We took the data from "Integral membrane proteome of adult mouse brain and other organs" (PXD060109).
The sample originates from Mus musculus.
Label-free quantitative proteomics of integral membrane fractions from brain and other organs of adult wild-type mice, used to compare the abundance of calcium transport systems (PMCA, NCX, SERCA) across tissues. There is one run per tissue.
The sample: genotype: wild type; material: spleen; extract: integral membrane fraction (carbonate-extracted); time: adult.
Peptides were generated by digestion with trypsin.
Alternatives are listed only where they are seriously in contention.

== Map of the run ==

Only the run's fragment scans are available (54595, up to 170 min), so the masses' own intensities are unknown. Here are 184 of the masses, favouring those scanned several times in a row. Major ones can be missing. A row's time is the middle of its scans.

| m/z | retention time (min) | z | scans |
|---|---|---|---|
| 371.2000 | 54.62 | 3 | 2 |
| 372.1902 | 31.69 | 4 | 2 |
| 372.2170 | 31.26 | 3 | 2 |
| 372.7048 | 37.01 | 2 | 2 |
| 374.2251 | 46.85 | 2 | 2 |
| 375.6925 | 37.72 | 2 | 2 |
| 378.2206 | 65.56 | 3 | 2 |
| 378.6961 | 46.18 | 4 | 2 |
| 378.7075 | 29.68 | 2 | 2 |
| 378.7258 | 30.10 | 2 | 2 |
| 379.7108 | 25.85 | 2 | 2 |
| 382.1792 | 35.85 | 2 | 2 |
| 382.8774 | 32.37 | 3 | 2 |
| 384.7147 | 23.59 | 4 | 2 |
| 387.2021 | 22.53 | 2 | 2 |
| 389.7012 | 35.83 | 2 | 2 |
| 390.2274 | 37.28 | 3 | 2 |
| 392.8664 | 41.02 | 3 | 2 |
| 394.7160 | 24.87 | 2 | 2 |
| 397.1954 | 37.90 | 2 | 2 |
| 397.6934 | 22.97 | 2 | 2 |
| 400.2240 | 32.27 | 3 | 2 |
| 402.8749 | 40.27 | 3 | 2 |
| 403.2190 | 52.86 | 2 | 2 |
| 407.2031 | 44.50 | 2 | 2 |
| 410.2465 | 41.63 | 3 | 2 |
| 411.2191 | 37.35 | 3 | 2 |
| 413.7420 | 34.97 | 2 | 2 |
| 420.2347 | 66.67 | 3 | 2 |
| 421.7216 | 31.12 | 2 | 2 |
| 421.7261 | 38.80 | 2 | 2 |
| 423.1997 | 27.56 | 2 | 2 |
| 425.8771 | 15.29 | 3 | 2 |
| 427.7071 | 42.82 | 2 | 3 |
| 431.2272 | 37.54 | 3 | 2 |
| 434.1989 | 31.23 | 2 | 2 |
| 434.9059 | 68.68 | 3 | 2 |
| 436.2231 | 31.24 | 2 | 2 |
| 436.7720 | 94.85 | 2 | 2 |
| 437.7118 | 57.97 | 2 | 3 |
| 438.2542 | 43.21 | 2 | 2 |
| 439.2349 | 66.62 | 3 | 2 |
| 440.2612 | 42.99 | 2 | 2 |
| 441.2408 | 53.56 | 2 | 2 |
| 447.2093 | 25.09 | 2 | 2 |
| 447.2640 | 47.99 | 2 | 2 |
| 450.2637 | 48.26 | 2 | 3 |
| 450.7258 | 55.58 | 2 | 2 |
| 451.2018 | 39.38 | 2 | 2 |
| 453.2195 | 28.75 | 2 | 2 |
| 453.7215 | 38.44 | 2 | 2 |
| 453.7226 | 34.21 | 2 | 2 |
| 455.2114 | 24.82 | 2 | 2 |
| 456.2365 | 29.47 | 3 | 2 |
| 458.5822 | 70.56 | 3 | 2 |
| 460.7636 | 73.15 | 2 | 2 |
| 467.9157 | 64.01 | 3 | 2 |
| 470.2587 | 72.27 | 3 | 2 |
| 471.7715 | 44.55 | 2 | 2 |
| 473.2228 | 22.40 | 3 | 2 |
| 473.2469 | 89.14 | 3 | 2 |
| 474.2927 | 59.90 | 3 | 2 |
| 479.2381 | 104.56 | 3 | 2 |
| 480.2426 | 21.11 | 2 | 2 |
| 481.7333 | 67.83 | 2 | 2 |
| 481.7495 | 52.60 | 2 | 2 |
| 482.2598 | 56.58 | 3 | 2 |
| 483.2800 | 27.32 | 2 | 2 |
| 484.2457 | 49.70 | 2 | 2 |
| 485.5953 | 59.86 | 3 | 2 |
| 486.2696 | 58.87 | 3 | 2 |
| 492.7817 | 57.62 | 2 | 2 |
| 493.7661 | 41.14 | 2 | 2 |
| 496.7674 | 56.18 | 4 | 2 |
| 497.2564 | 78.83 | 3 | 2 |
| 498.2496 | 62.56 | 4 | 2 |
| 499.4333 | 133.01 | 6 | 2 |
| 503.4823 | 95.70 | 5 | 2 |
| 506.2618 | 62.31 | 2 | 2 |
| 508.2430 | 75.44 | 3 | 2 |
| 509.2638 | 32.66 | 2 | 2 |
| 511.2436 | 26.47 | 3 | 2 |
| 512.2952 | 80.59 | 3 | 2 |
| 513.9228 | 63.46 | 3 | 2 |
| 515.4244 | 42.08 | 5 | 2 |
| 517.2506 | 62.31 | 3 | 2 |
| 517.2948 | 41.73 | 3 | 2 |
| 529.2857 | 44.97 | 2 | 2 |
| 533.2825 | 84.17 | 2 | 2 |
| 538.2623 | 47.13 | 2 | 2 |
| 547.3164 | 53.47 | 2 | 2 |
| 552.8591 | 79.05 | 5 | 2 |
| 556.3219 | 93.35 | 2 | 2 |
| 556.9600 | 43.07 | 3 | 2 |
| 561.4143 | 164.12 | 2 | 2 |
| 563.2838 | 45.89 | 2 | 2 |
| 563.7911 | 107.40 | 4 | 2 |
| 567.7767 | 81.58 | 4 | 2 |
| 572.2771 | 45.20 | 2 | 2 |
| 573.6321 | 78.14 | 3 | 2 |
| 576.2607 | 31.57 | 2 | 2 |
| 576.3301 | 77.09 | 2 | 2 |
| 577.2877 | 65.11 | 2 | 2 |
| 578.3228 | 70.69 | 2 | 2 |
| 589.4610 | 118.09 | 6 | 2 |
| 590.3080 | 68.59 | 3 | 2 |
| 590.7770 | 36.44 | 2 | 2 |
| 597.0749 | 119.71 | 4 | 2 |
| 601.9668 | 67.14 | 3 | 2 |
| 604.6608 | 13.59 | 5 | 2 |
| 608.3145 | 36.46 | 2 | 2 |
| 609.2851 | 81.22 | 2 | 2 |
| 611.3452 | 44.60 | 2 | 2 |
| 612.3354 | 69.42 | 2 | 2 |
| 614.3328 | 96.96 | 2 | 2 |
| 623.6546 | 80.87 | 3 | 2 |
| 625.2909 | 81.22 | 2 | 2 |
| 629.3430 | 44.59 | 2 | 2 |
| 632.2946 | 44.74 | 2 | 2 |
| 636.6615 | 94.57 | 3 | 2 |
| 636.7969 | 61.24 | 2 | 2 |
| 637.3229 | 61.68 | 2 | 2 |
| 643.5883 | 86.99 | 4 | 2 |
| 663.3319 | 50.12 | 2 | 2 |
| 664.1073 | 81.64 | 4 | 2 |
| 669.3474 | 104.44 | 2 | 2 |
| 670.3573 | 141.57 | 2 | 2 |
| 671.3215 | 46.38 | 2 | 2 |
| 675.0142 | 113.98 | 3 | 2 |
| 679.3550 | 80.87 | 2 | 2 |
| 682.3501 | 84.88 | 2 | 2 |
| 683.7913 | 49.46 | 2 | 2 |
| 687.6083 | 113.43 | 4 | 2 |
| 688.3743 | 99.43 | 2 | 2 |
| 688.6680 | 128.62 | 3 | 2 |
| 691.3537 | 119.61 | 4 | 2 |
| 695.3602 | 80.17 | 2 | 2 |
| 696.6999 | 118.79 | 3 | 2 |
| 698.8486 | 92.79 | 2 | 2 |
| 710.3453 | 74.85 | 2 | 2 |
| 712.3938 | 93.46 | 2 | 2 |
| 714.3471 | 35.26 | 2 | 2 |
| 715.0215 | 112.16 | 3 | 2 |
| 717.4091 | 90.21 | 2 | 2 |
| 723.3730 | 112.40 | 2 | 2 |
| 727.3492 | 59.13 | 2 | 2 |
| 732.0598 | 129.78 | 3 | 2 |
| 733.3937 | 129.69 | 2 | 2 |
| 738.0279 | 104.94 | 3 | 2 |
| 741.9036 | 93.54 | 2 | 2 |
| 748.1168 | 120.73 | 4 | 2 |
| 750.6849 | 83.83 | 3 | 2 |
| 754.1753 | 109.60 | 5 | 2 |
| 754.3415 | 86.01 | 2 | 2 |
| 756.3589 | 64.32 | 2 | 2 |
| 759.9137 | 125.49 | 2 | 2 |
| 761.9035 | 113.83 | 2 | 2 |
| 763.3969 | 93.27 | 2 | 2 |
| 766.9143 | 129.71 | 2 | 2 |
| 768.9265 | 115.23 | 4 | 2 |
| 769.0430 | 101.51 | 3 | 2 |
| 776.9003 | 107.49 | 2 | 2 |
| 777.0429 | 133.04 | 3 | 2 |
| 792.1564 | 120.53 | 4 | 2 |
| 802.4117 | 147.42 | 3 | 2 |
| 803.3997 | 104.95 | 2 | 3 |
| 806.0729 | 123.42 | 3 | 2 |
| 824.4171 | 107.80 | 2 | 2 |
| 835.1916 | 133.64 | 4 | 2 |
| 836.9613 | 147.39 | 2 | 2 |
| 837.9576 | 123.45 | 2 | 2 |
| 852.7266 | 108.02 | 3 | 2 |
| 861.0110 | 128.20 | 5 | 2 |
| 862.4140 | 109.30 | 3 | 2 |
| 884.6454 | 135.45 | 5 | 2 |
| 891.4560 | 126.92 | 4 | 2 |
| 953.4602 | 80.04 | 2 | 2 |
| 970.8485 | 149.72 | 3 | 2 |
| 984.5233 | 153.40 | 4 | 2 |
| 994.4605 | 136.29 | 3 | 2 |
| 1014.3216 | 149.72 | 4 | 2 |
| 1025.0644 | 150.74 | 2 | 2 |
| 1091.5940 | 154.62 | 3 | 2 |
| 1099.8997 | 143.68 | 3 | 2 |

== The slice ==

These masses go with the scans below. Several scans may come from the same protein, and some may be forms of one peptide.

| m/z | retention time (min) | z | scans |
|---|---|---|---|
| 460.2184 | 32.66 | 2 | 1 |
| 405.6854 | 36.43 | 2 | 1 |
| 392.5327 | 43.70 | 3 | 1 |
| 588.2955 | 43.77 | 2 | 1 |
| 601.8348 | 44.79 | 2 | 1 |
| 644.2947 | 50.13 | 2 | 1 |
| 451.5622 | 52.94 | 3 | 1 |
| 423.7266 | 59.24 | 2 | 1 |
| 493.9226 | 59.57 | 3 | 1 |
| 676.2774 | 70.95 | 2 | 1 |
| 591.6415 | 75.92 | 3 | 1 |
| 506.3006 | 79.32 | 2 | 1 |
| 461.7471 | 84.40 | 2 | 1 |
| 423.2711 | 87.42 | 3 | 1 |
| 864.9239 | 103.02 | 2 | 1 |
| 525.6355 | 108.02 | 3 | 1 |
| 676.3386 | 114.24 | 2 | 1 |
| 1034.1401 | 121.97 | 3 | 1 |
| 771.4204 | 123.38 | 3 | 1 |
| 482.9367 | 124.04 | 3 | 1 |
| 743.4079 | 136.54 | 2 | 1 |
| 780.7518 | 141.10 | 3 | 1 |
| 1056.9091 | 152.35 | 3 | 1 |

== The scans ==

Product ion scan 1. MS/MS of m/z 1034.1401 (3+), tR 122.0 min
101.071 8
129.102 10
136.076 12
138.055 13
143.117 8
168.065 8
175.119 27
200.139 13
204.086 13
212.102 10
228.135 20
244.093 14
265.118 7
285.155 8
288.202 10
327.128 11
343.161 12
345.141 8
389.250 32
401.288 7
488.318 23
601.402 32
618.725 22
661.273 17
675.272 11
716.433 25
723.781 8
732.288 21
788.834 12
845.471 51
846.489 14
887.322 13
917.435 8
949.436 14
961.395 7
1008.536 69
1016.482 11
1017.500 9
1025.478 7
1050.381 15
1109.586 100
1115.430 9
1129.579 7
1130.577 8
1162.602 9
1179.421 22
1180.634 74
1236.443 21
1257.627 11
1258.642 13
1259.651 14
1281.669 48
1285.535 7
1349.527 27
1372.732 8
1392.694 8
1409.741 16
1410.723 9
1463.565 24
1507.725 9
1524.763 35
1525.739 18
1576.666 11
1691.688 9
Labelled peaks: 175.119 = y1; 288.202 = y2; 389.250 = y3; 488.318 = y4; 601.402 = y5; 716.433 = y6; 845.471 = y7; 1008.536 = y8; 1109.586 = y9; 1180.634 = y10; 1281.669 = y11; 1409.741 = y12; 1524.763 = y13; 887.322 = b8; 1050.381 = b9; 1179.421 = b10; 1236.443 = b11; 618.725 = b11 2+; 1349.527 = b12; 675.272 = b12 2+; 1463.565 = b13; 732.288 = b13 2+; 1576.666 = b14; 788.834 = b14 2+; 1691.688 = b15; 1162.602 = y10-H2O; 1392.694 = y12-NH3; 1507.725 = y13-NH3; 1017.500 = y18-NH3 2+; 212.102 = b3-CH4SO; 1115.430 = b10-CH4SO; 1285.535 = b12-CH4SO; 723.781 = b13-NH3 2+; 101.071 = a2; 200.139 = internal-LN-CO; 228.135 = internal-LN; 244.093 = internal-DQ; 265.118 = internal-TY; 285.155 = internal-GLN; 327.128 = internal-DQT-H2O; 343.161 = internal-NID; 345.141 = internal-DQT; 136.076 = imm(Y)
Possible identities: {"AGM[Oxidation]EEDHTYEGLNIDQTATYEDIVTLR": "99%"}
Protein: B-cell antigen receptor complex-associated protein beta chain (Cd79b, P15530)

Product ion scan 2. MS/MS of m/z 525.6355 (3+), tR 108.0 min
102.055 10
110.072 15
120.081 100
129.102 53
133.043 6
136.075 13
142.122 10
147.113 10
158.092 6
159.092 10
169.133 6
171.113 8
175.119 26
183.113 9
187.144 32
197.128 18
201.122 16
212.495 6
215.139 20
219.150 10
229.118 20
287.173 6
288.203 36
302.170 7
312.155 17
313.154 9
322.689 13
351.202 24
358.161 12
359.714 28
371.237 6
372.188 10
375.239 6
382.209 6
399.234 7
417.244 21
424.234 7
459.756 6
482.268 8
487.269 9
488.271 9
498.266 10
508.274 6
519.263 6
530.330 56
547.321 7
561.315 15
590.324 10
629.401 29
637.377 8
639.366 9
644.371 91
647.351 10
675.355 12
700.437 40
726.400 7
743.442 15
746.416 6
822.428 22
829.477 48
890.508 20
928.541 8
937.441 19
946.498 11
Labelled peaks: 175.119 = y1; 288.203 = y2; 417.244 = y3; 530.330 = y4; 629.401 = y5; 700.437 = y6; 829.477 = y7; 928.541 = y8; 371.237 = b4; 647.351 = b6; 746.416 = b7; 946.498 = b9; 158.092 = y1-NH3; 399.234 = y3-H2O; 482.268 = b5-H2O; 372.188 = internal-GGKE; 102.055 = imm(E); 120.081 = imm(F)
Possible identities: {"KGGKEFVEAVLELR": "99%"}
Protein: Core histone macro-H2A.1 (Macroh2a1, Q9QZQ8)

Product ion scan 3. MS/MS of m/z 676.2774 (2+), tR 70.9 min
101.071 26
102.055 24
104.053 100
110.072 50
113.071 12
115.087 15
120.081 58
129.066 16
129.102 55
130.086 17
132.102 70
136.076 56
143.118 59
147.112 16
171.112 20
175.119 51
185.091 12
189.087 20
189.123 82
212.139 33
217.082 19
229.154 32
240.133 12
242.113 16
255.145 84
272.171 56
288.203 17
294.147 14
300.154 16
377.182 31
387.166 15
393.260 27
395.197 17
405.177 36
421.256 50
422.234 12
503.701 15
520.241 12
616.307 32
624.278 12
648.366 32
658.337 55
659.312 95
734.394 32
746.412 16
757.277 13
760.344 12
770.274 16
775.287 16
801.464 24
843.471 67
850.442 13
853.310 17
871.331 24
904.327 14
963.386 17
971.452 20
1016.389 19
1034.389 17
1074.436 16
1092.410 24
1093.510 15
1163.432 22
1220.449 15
Labelled peaks: 132.102 = y1; 189.123 = y2; 129.066 = b2; 770.274 = b7; 871.331 = b8; 1034.389 = b9; 1163.432 = b10; 1220.449 = b11; 171.112 = y2-H2O; 300.154 = y3-H2O; 1074.436 = y9-H2O; 853.310 = b8-H2O; 101.071 = a2; 102.055 = imm(E); 104.053 = imm(M); 110.072 = imm(H); 136.076 = imm(Y)
Possible identities: {"AGMEEDHTYEGL": "99%"}
Protein: B-cell antigen receptor complex-associated protein beta chain (Cd79b, P15530)

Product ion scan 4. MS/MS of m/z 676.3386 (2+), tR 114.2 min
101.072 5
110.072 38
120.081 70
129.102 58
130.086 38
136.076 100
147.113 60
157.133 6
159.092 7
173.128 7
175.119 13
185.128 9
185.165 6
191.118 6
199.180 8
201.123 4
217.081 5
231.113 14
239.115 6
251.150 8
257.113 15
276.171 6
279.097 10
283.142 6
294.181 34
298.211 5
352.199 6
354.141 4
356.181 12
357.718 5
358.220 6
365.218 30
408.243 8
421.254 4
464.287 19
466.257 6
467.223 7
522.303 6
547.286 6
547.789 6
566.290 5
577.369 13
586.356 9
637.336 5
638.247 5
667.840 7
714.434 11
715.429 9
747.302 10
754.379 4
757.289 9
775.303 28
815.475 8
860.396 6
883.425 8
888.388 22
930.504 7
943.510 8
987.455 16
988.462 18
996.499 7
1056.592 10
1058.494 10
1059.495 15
Labelled peaks: 147.113 = y1; 294.181 = y2; 365.218 = y3; 464.287 = y4; 577.369 = y5; 714.434 = y6; 357.718 = y6 2+; 815.475 = y7; 408.243 = y7 2+; 930.504 = y8; 547.286 = y9 2+; 638.247 = b5; 775.303 = b6; 888.388 = b7; 987.455 = b8; 1058.494 = b9; 129.102 = y1-H2O; 130.086 = y1-NH3; 276.171 = y2-H2O; 757.289 = b6-H2O; 231.113 = a2; 860.396 = a7; 217.081 = internal-DT; 239.115 = internal-TH; 251.150 = internal-HL; 279.097 = internal-YD; 352.199 = internal-THL; 354.141 = internal-DTH; 421.254 = internal-HLVA; 467.223 = internal-DTHL; 101.072 = imm(Q); 110.072 = imm(H); 120.081 = imm(F); 136.076 = imm(Y); 547.789 = y9 2+ isotope; 988.462 = b8 isotope
Possible identities: {"[Gln->pyro-Glu]-QFYDTHLVAFK": "99%"}
Protein: Leucine-rich repeat neuronal protein 4 (Lrrn4, P59383)

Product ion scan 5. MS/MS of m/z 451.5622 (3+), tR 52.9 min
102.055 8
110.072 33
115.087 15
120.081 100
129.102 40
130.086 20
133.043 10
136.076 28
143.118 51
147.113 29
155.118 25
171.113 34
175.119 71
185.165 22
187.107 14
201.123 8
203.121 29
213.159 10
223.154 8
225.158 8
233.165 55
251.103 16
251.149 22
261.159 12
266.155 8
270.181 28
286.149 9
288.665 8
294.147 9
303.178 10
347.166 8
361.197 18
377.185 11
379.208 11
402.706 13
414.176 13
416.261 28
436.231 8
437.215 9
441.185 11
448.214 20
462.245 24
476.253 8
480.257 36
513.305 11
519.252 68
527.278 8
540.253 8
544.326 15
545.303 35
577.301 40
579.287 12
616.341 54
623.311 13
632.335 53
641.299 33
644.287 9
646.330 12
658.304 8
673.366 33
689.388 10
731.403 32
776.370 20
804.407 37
Labelled peaks: 175.119 = y1; 303.178 = y2; 416.261 = y3; 545.303 = y4; 616.341 = y5; 776.370 = y6; 437.215 = y7 2+; 251.149 = b2; 379.208 = b3; 480.257 = b4; 577.301 = b5; 286.149 = y2-NH3; 361.197 = b3-H2O; 462.245 = b4-H2O; 223.154 = a2; 102.055 = imm(E); 110.072 = imm(H); 133.043 = imm(C(cam))
Possible identities: {"HLQTPC[Carbamidomethyl]AELQR": "99%"}
Protein: Leucine-rich repeat neuronal protein 4 (Lrrn4, P59383)
Probably mixed in: VMEHFIK, 2+, precursor 452.24. Ions: 147.113 = y1; 544.326 = y4; 644.287 = b5; 673.366 = y5; 804.407 = y6

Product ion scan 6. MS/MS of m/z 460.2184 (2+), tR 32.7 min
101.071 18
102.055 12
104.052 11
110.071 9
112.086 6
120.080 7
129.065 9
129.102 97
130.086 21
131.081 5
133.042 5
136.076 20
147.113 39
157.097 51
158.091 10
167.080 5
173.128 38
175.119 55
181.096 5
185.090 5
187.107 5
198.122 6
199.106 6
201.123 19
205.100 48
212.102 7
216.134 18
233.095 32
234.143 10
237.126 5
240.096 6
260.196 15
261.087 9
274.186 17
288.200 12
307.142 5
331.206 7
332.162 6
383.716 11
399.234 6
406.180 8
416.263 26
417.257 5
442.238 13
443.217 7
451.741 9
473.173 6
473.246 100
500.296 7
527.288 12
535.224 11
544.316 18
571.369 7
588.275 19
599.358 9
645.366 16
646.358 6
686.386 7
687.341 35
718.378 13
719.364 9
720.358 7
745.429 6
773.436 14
Labelled peaks: 175.119 = y1; 473.246 = y4; 237.126 = y4 2+; 588.275 = y5; 687.341 = y6; 233.095 = b2; 332.162 = b3; 158.091 = y1-NH3; 205.100 = a2; 104.052 = imm(M); 112.086 = imm(R-NH3)
Possible identities: {"TMVDPNSR": "95%"}
Protein: Alpha-parvin (Parva, Q9EPC1)

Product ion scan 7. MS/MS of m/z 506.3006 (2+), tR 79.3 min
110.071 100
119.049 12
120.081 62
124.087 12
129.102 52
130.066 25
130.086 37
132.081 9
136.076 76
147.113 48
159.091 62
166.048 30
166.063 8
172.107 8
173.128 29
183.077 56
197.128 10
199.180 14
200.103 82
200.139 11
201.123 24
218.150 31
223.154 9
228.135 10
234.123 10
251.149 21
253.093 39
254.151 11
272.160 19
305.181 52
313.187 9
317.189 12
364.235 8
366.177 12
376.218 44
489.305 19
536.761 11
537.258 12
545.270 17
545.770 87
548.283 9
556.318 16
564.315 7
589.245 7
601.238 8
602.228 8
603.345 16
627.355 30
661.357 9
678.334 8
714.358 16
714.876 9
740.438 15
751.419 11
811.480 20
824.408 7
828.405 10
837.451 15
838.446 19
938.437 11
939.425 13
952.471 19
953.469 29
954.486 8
Labelled peaks: 556.318 = y5; 740.438 = y7; 811.480 = y8; 201.123 = b2; 272.160 = b3; 627.355 = b7; 254.151 = b3-H2O; 173.128 = a2
Possible identities: {"SLALAGNPLR": "90%"}
Protein: Leucine-rich repeat neuronal protein 4 (Lrrn4, P59383)
Probably mixed in: AQIIHDSFNLASAK, 3+, precursor 505.60. Ions: 147.113 = y1; 200.103 = b2; 218.150 = y2; 305.181 = y3; 313.187 = b3; 376.218 = y4; 489.305 = y5; 603.345 = y6; 837.451 = y8; 952.471 = y9

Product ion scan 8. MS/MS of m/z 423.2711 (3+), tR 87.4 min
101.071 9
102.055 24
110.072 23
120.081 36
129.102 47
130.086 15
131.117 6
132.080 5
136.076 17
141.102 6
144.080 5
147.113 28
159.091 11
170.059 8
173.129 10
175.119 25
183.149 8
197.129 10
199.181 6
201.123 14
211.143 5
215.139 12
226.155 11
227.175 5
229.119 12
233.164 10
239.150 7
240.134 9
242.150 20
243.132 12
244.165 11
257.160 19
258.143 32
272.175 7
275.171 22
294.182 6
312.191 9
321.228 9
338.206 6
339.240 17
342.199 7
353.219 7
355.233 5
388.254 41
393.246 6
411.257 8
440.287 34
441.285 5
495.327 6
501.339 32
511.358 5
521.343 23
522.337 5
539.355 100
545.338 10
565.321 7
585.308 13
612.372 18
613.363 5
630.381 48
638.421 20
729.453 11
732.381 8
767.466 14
Labelled peaks: 147.113 = y1; 275.171 = y2; 388.254 = y3; 501.339 = y4; 630.381 = y5; 729.453 = y6; 226.155 = b2; 339.240 = b3; 440.287 = b4; 539.355 = b5; 638.421 = b6; 767.466 = b7; 129.102 = y1-H2O; 130.086 = y1-NH3; 257.160 = y2-H2O; 258.143 = y2-NH3; 612.372 = y5-H2O; 321.228 = b3-H2O; 521.343 = b5-H2O; 511.358 = a5; 173.129 = internal-TV-CO; 183.149 = internal-PI-CO; 197.129 = internal-IT-H2O; 199.181 = internal-IL-CO; 201.123 = internal-TV; 211.143 = internal-PI; 215.139 = internal-IT; 227.175 = internal-IL; 229.119 = internal-VE; 242.150 = internal-LQ; 243.132 = internal-EI; 294.182 = internal-PIT-H2O; 312.191 = internal-PIT; 342.199 = internal-VEI; 355.233 = internal-ILQ; 411.257 = internal-PITV; 101.071 = imm(Q); 102.055 = imm(E)
Possible identities: {"KPITVVEILQK": "99%"}
Protein: Reversion-inducing cysteine-rich protein with Kazal motifs (Reck, Q9Z0J1)

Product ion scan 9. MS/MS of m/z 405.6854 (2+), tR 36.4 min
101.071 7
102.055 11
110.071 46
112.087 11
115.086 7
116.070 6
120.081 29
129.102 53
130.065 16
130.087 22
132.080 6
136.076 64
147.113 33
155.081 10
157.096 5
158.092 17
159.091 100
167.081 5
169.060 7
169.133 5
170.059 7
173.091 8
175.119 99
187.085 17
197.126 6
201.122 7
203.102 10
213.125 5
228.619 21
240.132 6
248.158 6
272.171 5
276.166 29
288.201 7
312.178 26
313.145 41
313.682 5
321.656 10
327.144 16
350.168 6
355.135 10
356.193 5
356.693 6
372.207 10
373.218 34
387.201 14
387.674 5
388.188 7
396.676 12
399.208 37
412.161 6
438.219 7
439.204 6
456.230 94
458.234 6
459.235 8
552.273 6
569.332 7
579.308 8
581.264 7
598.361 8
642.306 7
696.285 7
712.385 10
Labelled peaks: 175.119 = y1; 312.178 = y2; 399.208 = y3; 456.230 = y4; 228.619 = y4 2+; 642.306 = y5; 321.656 = y5 2+; 350.168 = y6 2+; 169.060 = b2; 355.135 = b3; 412.161 = b4; 158.092 = y1-NH3; 438.219 = y4-H2O; 439.204 = y4-NH3; 313.145 = y5-NH3 2+; 327.144 = a3; 396.676 = precursor-H2O 2+; 101.071 = imm(Q); 110.071 = imm(H); 112.087 = imm(R-NH3); 159.091 = imm(W)
Possible identities: {"[Gln->pyro-Glu]-QGWGSHR": "99%"}
Protein: Bone marrow stromal antigen 2 (Bst2, Q8R2Q8)

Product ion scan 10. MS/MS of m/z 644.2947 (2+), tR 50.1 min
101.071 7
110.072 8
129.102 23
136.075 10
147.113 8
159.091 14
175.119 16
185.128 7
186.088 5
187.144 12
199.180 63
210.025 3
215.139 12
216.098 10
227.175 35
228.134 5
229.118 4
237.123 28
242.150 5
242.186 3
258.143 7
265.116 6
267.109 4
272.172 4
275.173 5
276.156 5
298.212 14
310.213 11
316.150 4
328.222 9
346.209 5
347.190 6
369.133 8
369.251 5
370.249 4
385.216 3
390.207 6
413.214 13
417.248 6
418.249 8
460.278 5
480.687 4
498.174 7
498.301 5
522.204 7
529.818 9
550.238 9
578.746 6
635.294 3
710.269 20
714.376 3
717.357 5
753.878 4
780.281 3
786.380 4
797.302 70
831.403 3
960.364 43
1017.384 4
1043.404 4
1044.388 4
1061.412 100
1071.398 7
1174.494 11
Labelled peaks: 175.119 = y1; 390.207 = y3; 550.238 = y4; 710.269 = y5; 797.302 = y6; 960.364 = y7; 480.687 = y7 2+; 1061.412 = y8; 1174.494 = y9; 227.175 = b2; 328.222 = b3; 780.281 = y6-NH3; 1043.404 = y8-H2O; 1044.388 = y8-NH3; 522.204 = y8-H2O 2+; 578.746 = y9-H2O 2+; 310.213 = b3-H2O; 199.180 = a2; 635.294 = precursor-H2O 2+; 187.144 = internal-LT-CO; 215.139 = internal-LT; 216.098 = internal-SQ; 237.123 = internal-TY-CO; 265.116 = internal-TY; 101.071 = imm(Q); 136.075 = imm(Y)
Possible identities: {"ILTYSC[Carbamidomethyl]C[Carbamidomethyl]SQR": "99%"}
Protein: Solute carrier family 15 member 4 (Slc15a4, Q91W98)

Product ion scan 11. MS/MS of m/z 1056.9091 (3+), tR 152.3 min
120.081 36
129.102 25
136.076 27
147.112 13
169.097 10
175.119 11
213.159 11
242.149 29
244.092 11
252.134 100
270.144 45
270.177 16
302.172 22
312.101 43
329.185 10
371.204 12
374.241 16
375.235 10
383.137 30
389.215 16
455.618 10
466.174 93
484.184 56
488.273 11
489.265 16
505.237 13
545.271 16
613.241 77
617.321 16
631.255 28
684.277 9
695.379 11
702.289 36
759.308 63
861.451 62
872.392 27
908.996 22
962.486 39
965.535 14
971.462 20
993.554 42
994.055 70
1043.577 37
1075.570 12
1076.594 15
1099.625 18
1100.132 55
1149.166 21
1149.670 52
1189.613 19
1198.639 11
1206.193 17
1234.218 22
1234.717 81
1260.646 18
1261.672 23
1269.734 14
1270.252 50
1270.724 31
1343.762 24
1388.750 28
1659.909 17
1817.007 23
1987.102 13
Labelled peaks: 147.112 = y1; 374.241 = y3; 489.265 = y4; 617.321 = y6; 861.451 = y8; 962.486 = y9; 1075.570 = y10; 1189.613 = y11; 1260.646 = y12; 1388.750 = y13; 1659.909 = y16; 993.554 = y20 2+; 1099.625 = y22 2+; 1149.166 = y23 2+; 1234.218 = y25 2+; 1269.734 = y26 2+; 312.101 = b3; 383.137 = b4; 484.184 = b5; 631.255 = b6; 702.289 = b7; 759.308 = b8; 872.392 = b9; 971.462 = b10; 129.102 = y1-H2O; 466.174 = b5-H2O; 613.241 = b6-H2O; 684.277 = b7-H2O; 169.097 = internal-AP; 213.159 = internal-LV; 242.149 = internal-AGL; 244.092 = internal-DQ; 252.134 = internal-PAT-H2O; 270.144 = internal-PAT; 389.215 = internal-FAGL; 545.271 = internal-PATFAG; 120.081 = imm(F); 994.055 = y20 2+ isotope; 1149.670 = y23 2+ isotope
Possible identities: {"C[Pyro-carbamidomethyl]APATFAGLVLVGLGVATVKANITPFGADQVK": "70%"}
Protein: Solute carrier family 15 member 4 (Slc15a4, Q91W98), if the peptide is right

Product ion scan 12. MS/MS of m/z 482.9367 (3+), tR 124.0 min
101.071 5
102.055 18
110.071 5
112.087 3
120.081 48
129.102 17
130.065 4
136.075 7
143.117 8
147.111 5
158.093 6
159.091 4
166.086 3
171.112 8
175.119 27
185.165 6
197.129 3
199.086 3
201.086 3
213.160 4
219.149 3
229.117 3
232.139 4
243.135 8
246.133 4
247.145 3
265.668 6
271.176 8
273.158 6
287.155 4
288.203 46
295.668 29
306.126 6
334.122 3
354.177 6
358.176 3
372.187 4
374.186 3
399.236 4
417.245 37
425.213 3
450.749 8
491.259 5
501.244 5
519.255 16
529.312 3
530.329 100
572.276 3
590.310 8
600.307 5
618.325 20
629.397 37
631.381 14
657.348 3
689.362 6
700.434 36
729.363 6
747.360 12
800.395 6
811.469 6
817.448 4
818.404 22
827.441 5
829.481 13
Compared with scan 2, this peptide measures about 128.10 Da lighter. Shared peaks include scan 2's y1, y2, y3, y4, y5, y6 and y7. Shifted by that mass: scan 2's b6 to 519.255 (b5 here), b7 to 618.325 (b6 here), b9 to 818.404 (b8 here).
Labelled peaks: 175.119 = y1; 288.203 = y2; 417.245 = y3; 530.329 = y4; 265.668 = y4 2+; 629.397 = y5; 700.434 = y6; 829.481 = y7; 372.187 = b4; 519.255 = b5; 618.325 = b6; 747.360 = b7; 374.186 = b7 2+; 818.404 = b8; 158.093 = y1-NH3; 271.176 = y2-NH3; 399.236 = y3-H2O; 811.469 = y7-H2O; 354.177 = b4-H2O; 501.244 = b5-H2O; 600.307 = b6-H2O; 800.395 = b8-H2O; 491.259 = a5; 143.117 = internal-AV-CO; 171.112 = internal-AV; 185.165 = internal-VL-CO; 201.086 = internal-EA; 213.160 = internal-VL; 219.149 = internal-FV-CO; 229.117 = internal-VE; 243.135 = internal-LE; 247.145 = internal-FV; 102.055 = imm(E); 112.087 = imm(R-NH3); 120.081 = imm(F)
Possible identities: {"GGKEFVEAVLELR": "99%"}
Protein: Core histone macro-H2A.1 (Macroh2a1, Q9QZQ8)

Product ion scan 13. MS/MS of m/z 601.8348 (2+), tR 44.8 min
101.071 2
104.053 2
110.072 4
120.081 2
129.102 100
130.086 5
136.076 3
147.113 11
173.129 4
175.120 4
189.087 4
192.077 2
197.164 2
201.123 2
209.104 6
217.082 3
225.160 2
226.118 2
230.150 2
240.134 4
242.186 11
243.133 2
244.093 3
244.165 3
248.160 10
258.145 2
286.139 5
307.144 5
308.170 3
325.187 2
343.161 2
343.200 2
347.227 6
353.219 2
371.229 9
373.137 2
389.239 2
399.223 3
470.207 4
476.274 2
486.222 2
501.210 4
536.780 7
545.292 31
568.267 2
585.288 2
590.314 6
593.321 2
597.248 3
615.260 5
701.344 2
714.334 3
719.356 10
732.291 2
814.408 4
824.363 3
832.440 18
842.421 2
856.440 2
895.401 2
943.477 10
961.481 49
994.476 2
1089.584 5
Labelled peaks: 147.113 = y1; 248.160 = y2; 347.227 = y3; 476.274 = y4; 590.314 = y5; 719.356 = y6; 832.440 = y7; 961.481 = y8; 1089.584 = y9; 545.292 = y9 2+; 242.186 = b2; 371.229 = b3; 856.440 = b7; 129.102 = y1-H2O; 130.086 = y1-NH3; 230.150 = y2-H2O; 701.344 = y6-H2O; 943.477 = y8-H2O; 536.780 = y9-NH3 2+; 225.160 = b2-NH3; 353.219 = b3-H2O; 593.321 = precursor-NH3 2+; 173.129 = internal-VT-CO; 201.123 = internal-VT; 240.134 = internal-KE-H2O; 243.133 = internal-EL; 244.093 = internal-EN; 258.145 = internal-KE; 343.161 = internal-NEV; 373.137 = internal-ENE; 486.222 = internal-ELEN
Possible identities: {"IKELENEVTK": "99%"}
Protein: Bone marrow stromal antigen 2 (Bst2, Q8R2Q8)

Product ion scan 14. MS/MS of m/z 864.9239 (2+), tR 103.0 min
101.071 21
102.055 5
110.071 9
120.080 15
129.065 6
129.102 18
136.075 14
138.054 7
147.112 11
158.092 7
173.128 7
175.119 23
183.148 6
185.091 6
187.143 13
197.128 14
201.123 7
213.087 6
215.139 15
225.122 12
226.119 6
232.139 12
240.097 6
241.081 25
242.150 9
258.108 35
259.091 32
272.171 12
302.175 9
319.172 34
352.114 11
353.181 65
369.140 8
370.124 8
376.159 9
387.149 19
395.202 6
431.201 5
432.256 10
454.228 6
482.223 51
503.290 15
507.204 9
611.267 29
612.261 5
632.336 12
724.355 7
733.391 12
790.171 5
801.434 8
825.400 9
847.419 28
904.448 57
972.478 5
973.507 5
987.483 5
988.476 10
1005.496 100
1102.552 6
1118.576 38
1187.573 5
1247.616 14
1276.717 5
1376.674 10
Labelled peaks: 175.119 = y1; 232.139 = y2; 319.172 = y3; 432.256 = y4; 503.290 = y5; 632.336 = y6; 733.391 = y7; 847.419 = y8; 904.448 = y9; 1005.496 = y10; 1118.576 = y11; 1247.616 = y12; 1376.674 = y13; 225.122 = b2; 353.181 = b3; 482.223 = b4; 611.267 = b5; 724.355 = b6; 825.400 = b7; 158.092 = y1-NH3; 987.483 = y10-H2O; 988.476 = y10-NH3; 197.128 = a2; 454.228 = a4; 173.128 = internal-LS-CO; 187.143 = internal-IT-CO; 201.123 = internal-LS; 215.139 = internal-IT; 240.097 = internal-QE-H2O; 241.081 = internal-EE-H2O; 242.150 = internal-IQ; 258.108 = internal-QE; 259.091 = internal-EE; 369.140 = internal-QEE-H2O; 387.149 = internal-QEE; 101.071 = imm(Q); 102.055 = imm(E)
Possible identities: {"[Gln->pyro-Glu]-QIQEEITGNTEALSGR": "99%"}
Protein: Alpha-parvin (Parva, Q9EPC1)

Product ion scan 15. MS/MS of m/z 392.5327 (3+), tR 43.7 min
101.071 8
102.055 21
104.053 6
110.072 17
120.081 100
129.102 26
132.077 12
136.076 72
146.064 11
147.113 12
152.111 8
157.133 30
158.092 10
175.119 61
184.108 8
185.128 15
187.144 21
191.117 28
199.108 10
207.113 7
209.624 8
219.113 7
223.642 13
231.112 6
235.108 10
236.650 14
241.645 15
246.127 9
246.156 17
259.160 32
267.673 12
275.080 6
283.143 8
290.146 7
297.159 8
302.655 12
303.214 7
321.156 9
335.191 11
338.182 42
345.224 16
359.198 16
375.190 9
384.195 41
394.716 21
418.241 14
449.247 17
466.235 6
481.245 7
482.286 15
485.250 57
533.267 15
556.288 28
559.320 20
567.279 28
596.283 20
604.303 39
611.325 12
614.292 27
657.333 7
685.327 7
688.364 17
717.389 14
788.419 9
Labelled peaks: 147.113 = y1; 303.214 = y2; 152.111 = y2 2+; 418.241 = y3; 209.624 = y3 2+; 533.267 = y4; 604.303 = y5; 302.655 = y5 2+; 717.389 = y6; 359.198 = y6 2+; 788.419 = y7; 394.716 = y7 2+; 275.080 = b2; 129.102 = y1-H2O
Possible identities: {"NC[Carbamidomethyl]LALADDRK": "99%"}
Protein: Core histone macro-H2A.1 (Macroh2a1, Q9QZQ8)

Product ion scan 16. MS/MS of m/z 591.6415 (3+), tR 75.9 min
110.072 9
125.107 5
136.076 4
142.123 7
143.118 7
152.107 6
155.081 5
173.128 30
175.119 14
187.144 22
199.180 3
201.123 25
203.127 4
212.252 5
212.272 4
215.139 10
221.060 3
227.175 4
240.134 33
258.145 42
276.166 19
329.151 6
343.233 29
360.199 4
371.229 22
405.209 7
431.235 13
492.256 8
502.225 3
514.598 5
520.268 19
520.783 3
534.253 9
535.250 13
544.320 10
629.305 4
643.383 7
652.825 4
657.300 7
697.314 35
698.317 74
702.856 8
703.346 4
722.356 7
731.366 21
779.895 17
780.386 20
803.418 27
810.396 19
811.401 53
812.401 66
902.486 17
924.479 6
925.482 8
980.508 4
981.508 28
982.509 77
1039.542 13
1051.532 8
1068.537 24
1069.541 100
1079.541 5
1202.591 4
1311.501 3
Labelled peaks: 175.119 = y1; 360.199 = y3; 431.235 = y4; 544.320 = y5; 643.383 = y6; 803.418 = y7; 902.486 = y8; 1039.542 = y9; 702.856 = y12 2+; 731.366 = y13 2+; 779.895 = y14 2+; 520.268 = y14 3+; 215.139 = b2; 722.356 = y13-H2O 2+; 187.144 = a2; 657.300 = internal-PGTTYH; 110.072 = imm(H); 136.076 = imm(Y)
Possible identities: {"LTPGTTYHVC[Carbamidomethyl]VLAANR": "99%"}
Protein: Leucine-rich repeat neuronal protein 4 (Lrrn4, P59383)
Probably mixed in: ISGLIYEETR, 2+, precursor 590.81. Ions: 201.123 = b2; 258.145 = b3; 276.166 = y2; 371.229 = b4; 405.209 = y3; 534.253 = y4; 697.314 = y5; 810.396 = y6; 980.508 = y8

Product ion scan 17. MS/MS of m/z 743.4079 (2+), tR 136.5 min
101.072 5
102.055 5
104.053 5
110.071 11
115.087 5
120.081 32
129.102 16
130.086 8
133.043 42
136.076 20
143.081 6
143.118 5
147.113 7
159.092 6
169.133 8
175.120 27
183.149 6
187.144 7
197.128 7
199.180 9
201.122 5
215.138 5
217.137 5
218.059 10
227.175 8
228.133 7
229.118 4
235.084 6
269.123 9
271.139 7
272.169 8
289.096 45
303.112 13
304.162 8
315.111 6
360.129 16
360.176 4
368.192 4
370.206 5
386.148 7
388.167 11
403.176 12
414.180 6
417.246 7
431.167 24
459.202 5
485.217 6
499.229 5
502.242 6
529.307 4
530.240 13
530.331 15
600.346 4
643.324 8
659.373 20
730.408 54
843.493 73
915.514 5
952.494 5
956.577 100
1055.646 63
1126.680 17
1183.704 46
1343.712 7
Labelled peaks: 175.120 = y1; 304.162 = y2; 417.246 = y3; 530.331 = y4; 659.373 = y5; 730.408 = y6; 843.493 = y7; 956.577 = y8; 1055.646 = y9; 1126.680 = y10; 1183.704 = y11; 143.081 = b2; 303.112 = b3; 360.129 = b4; 431.167 = b5; 530.240 = b6; 643.324 = b7; 115.087 = a2; 403.176 = a5; 502.242 = a6; 199.180 = internal-LL-CO; 218.059 = internal-C[Carbamidomethyl]G; 227.175 = internal-LL; 228.133 = internal-GAV; 289.096 = internal-AC[Carbamidomethyl]G; 388.167 = internal-C[Carbamidomethyl]GAV; 102.055 = imm(E); 133.043 = imm(C(cam))
Possible identities: {"AAC[Carbamidomethyl]GAVLLAELLER": "99%"}
Protein: Solute carrier family 15 member 4 (Slc15a4, Q91W98)

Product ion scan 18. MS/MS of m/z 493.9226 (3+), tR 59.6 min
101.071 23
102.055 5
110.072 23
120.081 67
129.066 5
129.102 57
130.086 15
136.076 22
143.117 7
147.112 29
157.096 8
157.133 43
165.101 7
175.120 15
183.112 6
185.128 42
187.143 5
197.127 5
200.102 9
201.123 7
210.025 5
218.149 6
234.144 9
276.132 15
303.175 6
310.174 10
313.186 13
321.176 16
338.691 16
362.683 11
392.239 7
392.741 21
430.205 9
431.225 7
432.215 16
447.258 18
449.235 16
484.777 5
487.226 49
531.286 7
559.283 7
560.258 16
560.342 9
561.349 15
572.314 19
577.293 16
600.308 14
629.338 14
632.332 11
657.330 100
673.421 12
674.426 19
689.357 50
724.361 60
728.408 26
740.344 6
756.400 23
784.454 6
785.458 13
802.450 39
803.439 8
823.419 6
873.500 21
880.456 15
Labelled peaks: 147.112 = y1; 234.144 = y2; 321.176 = y3; 449.235 = y4; 577.293 = y5; 724.361 = y6; 362.683 = y6 2+; 880.456 = y8; 430.205 = b4; 487.226 = b5; 600.308 = b6; 657.330 = b7; 756.400 = b8; 129.102 = y1-H2O; 130.086 = y1-NH3; 431.225 = y4-H2O; 559.283 = y5-H2O; 572.314 = a6; 629.338 = a7; 728.408 = a8; 157.096 = internal-GV; 276.132 = internal-FQ; 101.071 = imm(Q); 102.055 = imm(E); 120.081 = imm(F)
Possible identities: {"RSGEGLGVFQQSSK": "99%"}
Protein: Solute carrier family 15 member 4 (Slc15a4, Q91W98)
Probably mixed in: LAQLITQAK, 2+, precursor 493.31. Ions: 185.128 = b2; 218.149 = y2; 313.186 = b3; 447.258 = y4; 560.342 = y5; 673.421 = y6

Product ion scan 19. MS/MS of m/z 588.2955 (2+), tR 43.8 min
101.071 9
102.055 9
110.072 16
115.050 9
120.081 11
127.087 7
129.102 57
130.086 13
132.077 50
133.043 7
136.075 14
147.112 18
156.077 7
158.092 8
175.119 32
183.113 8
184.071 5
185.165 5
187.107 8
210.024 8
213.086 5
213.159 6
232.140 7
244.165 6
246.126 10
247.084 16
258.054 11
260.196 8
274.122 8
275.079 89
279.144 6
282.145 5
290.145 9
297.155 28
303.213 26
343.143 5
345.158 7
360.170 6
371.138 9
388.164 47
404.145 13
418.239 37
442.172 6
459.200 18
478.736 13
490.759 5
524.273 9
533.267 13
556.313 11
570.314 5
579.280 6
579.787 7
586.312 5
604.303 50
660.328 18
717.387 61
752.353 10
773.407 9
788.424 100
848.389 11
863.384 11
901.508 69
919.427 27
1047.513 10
Same neutral mass as scan 15, in a different charge state and at about the same time. Shared peaks include scan 15's b2, y1, y2, y3, y4, y5, y6 and y7.
Labelled peaks: 147.112 = y1; 303.213 = y2; 418.239 = y3; 533.267 = y4; 604.303 = y5; 717.387 = y6; 788.424 = y7; 901.508 = y8; 275.079 = b2; 388.164 = b3; 459.200 = b4; 129.102 = y1-H2O; 130.086 = y1-NH3; 258.054 = b2-NH3; 371.138 = b3-NH3; 442.172 = b4-NH3; 247.084 = a2; 360.170 = a3; 579.787 = precursor-NH3 2+; 246.126 = internal-C[Carbamidomethyl]L-CO; 274.122 = internal-C[Carbamidomethyl]L; 345.158 = internal-C[Carbamidomethyl]LA; 133.043 = imm(C(cam))
Possible identities: {"NC[Carbamidomethyl]LALADDRK": "99%"}
Protein: Core histone macro-H2A.1 (Macroh2a1, Q9QZQ8)

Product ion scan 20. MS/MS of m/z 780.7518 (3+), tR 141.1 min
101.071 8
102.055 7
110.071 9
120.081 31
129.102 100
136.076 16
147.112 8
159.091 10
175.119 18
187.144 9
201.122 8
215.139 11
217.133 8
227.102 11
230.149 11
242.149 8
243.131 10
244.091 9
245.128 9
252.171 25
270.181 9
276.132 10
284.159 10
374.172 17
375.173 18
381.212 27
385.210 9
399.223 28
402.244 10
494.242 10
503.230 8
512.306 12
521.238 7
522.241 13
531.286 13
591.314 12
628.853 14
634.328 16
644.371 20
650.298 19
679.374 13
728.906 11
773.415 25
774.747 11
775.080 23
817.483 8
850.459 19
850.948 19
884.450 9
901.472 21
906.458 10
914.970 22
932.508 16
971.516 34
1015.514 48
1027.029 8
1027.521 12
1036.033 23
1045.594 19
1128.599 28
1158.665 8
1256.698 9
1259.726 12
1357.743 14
Labelled peaks: 175.119 = y1; 402.244 = y3; 531.286 = y4; 644.371 = y5; 773.415 = y6; 901.472 = y7; 1015.514 = y8; 1128.599 = y9; 1256.698 = y10; 628.853 = y10 2+; 1357.743 = y11; 679.374 = y11 2+; 728.906 = y12 2+; 850.459 = y14 2+; 914.970 = y15 2+; 971.516 = y16 2+; 1036.033 = y17 2+; 270.181 = b2; 399.223 = b3; 512.306 = b4; 1027.029 = b17 2+; 906.458 = y15-NH3 2+; 1027.521 = y17-NH3 2+; 252.171 = b2-H2O; 381.212 = b3-H2O; 774.747 = precursor-H2O 3+; 775.080 = precursor-NH3 3+; 201.122 = internal-VT; 215.139 = internal-EL-CO; 230.149 = internal-TK; 243.131 = internal-EL; 244.091 = internal-EN; 101.071 = imm(Q); 102.055 = imm(E)
Possible identities: {"[Formyl]-IKELENEVTKLNQELENLR": "60%", "IK[Formyl]ELENEVTKLNQELENLR": "25%"}
The peaks do not settle the modification site.
Protein: Bone marrow stromal antigen 2 (Bst2, Q8R2Q8)

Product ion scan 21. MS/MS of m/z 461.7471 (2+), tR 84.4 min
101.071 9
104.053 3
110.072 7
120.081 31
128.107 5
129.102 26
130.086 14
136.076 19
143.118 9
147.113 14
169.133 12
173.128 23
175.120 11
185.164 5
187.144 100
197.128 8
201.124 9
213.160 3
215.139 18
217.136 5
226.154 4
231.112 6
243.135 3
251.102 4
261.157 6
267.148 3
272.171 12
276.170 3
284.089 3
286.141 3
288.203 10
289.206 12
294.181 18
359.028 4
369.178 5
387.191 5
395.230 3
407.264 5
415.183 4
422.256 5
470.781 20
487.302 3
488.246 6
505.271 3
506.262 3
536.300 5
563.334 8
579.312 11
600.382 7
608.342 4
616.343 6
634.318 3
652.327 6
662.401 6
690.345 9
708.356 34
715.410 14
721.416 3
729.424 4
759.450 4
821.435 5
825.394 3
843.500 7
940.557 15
Labelled peaks: 147.113 = y1; 294.181 = y2; 407.264 = y3; 579.312 = y5; 708.356 = y6; 821.435 = y7; 215.139 = b2; 129.102 = y1-H2O; 130.086 = y1-NH3; 276.170 = y2-H2O; 690.345 = y6-H2O; 197.128 = b2-H2O; 187.144 = a2; 243.135 = internal-LE; 286.141 = internal-GDI; 415.183 = internal-LEGD; 120.081 = imm(F)
Possible identities: {"TLEGDIFK": "99%"}
Protein: Leucine-rich repeat neuronal protein 4 (Lrrn4, P59383)
Probably mixed in: VTIMPKDIQLAR, 3+, precursor 462.27. Ions: 175.120 = y1; 201.124 = b2; 487.302 = y4; 600.382 = y5; 715.410 = y6; 843.500 = y7; 940.557 = y8

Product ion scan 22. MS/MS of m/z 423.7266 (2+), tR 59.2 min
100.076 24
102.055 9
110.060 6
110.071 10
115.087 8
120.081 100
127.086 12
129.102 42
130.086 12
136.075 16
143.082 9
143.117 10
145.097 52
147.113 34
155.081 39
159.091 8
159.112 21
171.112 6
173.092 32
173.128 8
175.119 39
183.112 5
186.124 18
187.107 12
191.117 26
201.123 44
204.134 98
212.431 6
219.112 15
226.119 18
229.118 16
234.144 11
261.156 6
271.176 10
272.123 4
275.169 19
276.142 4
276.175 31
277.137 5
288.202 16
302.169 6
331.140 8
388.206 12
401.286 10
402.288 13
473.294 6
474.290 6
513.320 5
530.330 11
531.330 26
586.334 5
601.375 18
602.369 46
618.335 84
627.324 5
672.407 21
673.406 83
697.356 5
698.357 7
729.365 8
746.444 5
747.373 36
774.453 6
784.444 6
Labelled peaks: 175.119 = y1; 288.202 = y2; 618.335 = y5; 747.373 = y6; 229.118 = b2; 271.176 = y2-NH3; 729.365 = y6-H2O; 201.123 = a2; 331.140 = internal-SGW; 102.055 = imm(E); 159.091 = imm(W)
Possible identities: {"VESGWIR": "98%"}
Protein: Leucine-rich repeat neuronal protein 4 (Lrrn4, P59383)

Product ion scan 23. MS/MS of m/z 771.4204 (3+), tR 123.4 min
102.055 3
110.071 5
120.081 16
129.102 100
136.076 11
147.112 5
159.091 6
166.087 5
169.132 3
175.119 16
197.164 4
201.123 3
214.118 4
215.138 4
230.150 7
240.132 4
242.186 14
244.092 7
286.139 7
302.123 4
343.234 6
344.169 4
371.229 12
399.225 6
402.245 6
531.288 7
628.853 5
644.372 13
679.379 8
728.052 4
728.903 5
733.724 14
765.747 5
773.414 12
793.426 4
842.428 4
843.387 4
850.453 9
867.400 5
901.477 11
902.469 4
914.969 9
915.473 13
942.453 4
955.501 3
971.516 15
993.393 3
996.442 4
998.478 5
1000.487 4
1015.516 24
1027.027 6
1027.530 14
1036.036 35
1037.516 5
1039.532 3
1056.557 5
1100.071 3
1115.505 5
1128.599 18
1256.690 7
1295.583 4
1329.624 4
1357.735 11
Relative to scan 13, the neutral mass is about 1109.58 Da heavier. Shared peaks include that scan's b2 and b3. Shifted by that mass, divided by the ion's charge: that scan's y1 to 1256.690 (y10 here), y2 to 1357.735 (y11 here), y9 2+ to 1100.071 (y18 2+ here).
Labelled peaks: 175.119 = y1; 402.245 = y3; 531.288 = y4; 644.372 = y5; 773.414 = y6; 901.477 = y7; 1015.516 = y8; 1128.599 = y9; 1256.690 = y10; 628.853 = y10 2+; 1357.735 = y11; 679.379 = y11 2+; 728.903 = y12 2+; 793.426 = y13 2+; 850.453 = y14 2+; 914.969 = y15 2+; 971.516 = y16 2+; 1036.036 = y17 2+; 1100.071 = y18 2+; 733.724 = y18 3+; 242.186 = b2; 371.229 = b3; 955.501 = b8; 1056.557 = b9; 998.478 = y8-NH3; 1027.027 = y17-H2O 2+; 1027.530 = y17-NH3 2+; 1039.532 = b9-NH3; 343.234 = a3; 765.747 = precursor-NH3 3+; 201.123 = internal-VT; 230.150 = internal-TK; 244.092 = internal-EN; 102.055 = imm(E); 915.473 = y15 2+ isotope
Possible identities: {"IKELENEVTKLNQELENLR": "99%"}
Protein: Bone marrow stromal antigen 2 (Bst2, Q8R2Q8)

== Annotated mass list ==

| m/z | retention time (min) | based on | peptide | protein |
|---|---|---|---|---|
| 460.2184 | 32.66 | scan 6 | TMVDPNSR | Parva |
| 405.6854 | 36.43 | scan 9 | [Gln->pyro-Glu]-QGWGSHR | Bst2 |
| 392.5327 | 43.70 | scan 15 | NC[Carbamidomethyl]LALADDRK | Macroh2a1 |
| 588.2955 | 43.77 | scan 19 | NC[Carbamidomethyl]LALADDRK | Macroh2a1 |
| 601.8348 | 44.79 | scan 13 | IKELENEVTK | Bst2 |
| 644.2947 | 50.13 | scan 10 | ILTYSC[Carbamidomethyl]C[Carbamidomethyl]SQR | Slc15a4 |
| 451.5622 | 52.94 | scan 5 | HLQTPC[Carbamidomethyl]AELQR | Lrrn4 |
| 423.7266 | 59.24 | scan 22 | VESGWIR | Lrrn4 |
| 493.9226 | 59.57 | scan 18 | RSGEGLGVFQQSSK | Slc15a4 |
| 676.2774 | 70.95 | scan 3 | AGMEEDHTYEGL | Cd79b |
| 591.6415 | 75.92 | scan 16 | LTPGTTYHVC[Carbamidomethyl]VLAANR | Lrrn4 |
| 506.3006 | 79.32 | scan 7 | SLALAGNPLR | Lrrn4 |
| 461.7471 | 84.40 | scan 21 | TLEGDIFK | Lrrn4 |
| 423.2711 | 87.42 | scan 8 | KPITVVEILQK | Reck |
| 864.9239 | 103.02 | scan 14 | [Gln->pyro-Glu]-QIQEEITGNTEALSGR | Parva |
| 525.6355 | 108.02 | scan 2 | KGGKEFVEAVLELR | Macroh2a1 |
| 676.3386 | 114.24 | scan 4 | [Gln->pyro-Glu]-QFYDTHLVAFK | Lrrn4 |
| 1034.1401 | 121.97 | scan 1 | AGM[Oxidation]EEDHTYEGLNIDQTATYEDIVTLR | Cd79b |
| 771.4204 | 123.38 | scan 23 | IKELENEVTKLNQELENLR | Bst2 |
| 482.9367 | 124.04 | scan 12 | GGKEFVEAVLELR | Macroh2a1 |
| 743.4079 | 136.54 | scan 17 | AAC[Carbamidomethyl]GAVLLAELLER | Slc15a4 |
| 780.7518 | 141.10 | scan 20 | [Formyl]-IKELENEVTKLNQELENLR (site uncertain) | Bst2 |
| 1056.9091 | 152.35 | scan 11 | C[Pyro-carbamidomethyl]APATFAGLVLVGLGVATVKANITPFGADQVK (uncertain) | Slc15a4, if the peptide is right |

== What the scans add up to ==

- Scans 1 and 3: 2 peptides of B-cell antigen receptor complex-associated protein beta chain (Cd79b, P15530). These scans cover residues 187-213 of its 228 residues.
- Scans 2, 12, 15 and 19: 3 peptides of Core histone macro-H2A.1 (Macroh2a1, Q9QZQ8). These scans cover residues 233-246 and 293-302 of its 369 residues.
- Scans 4, 5, 7, 16, 21 and 22: 6 peptides of Leucine-rich repeat neuronal protein 4 (Lrrn4, P59383). These scans cover residues 157-166, 221-227, 245-252, 551-561, 637-652 and 711-721 of its 733 residues.
- Scans 6 and 14: 2 peptides of Alpha-parvin (Parva, Q9EPC1). These scans cover residues 82-89 and 229-244 of its 372 residues.
- Scans 9, 13, 20 and 23: 3 peptides of Bone marrow stromal antigen 2 (Bst2, Q8R2Q8). These scans cover residues 20-26 and 121-139 of its 172 residues.
- Scans 10, 17 and 18: 3 peptides of Solute carrier family 15 member 4 (Slc15a4, Q91W98). These scans cover residues 28-41, 266-275 and 280-293 of its 574 residues. Scan 11 may belong here too.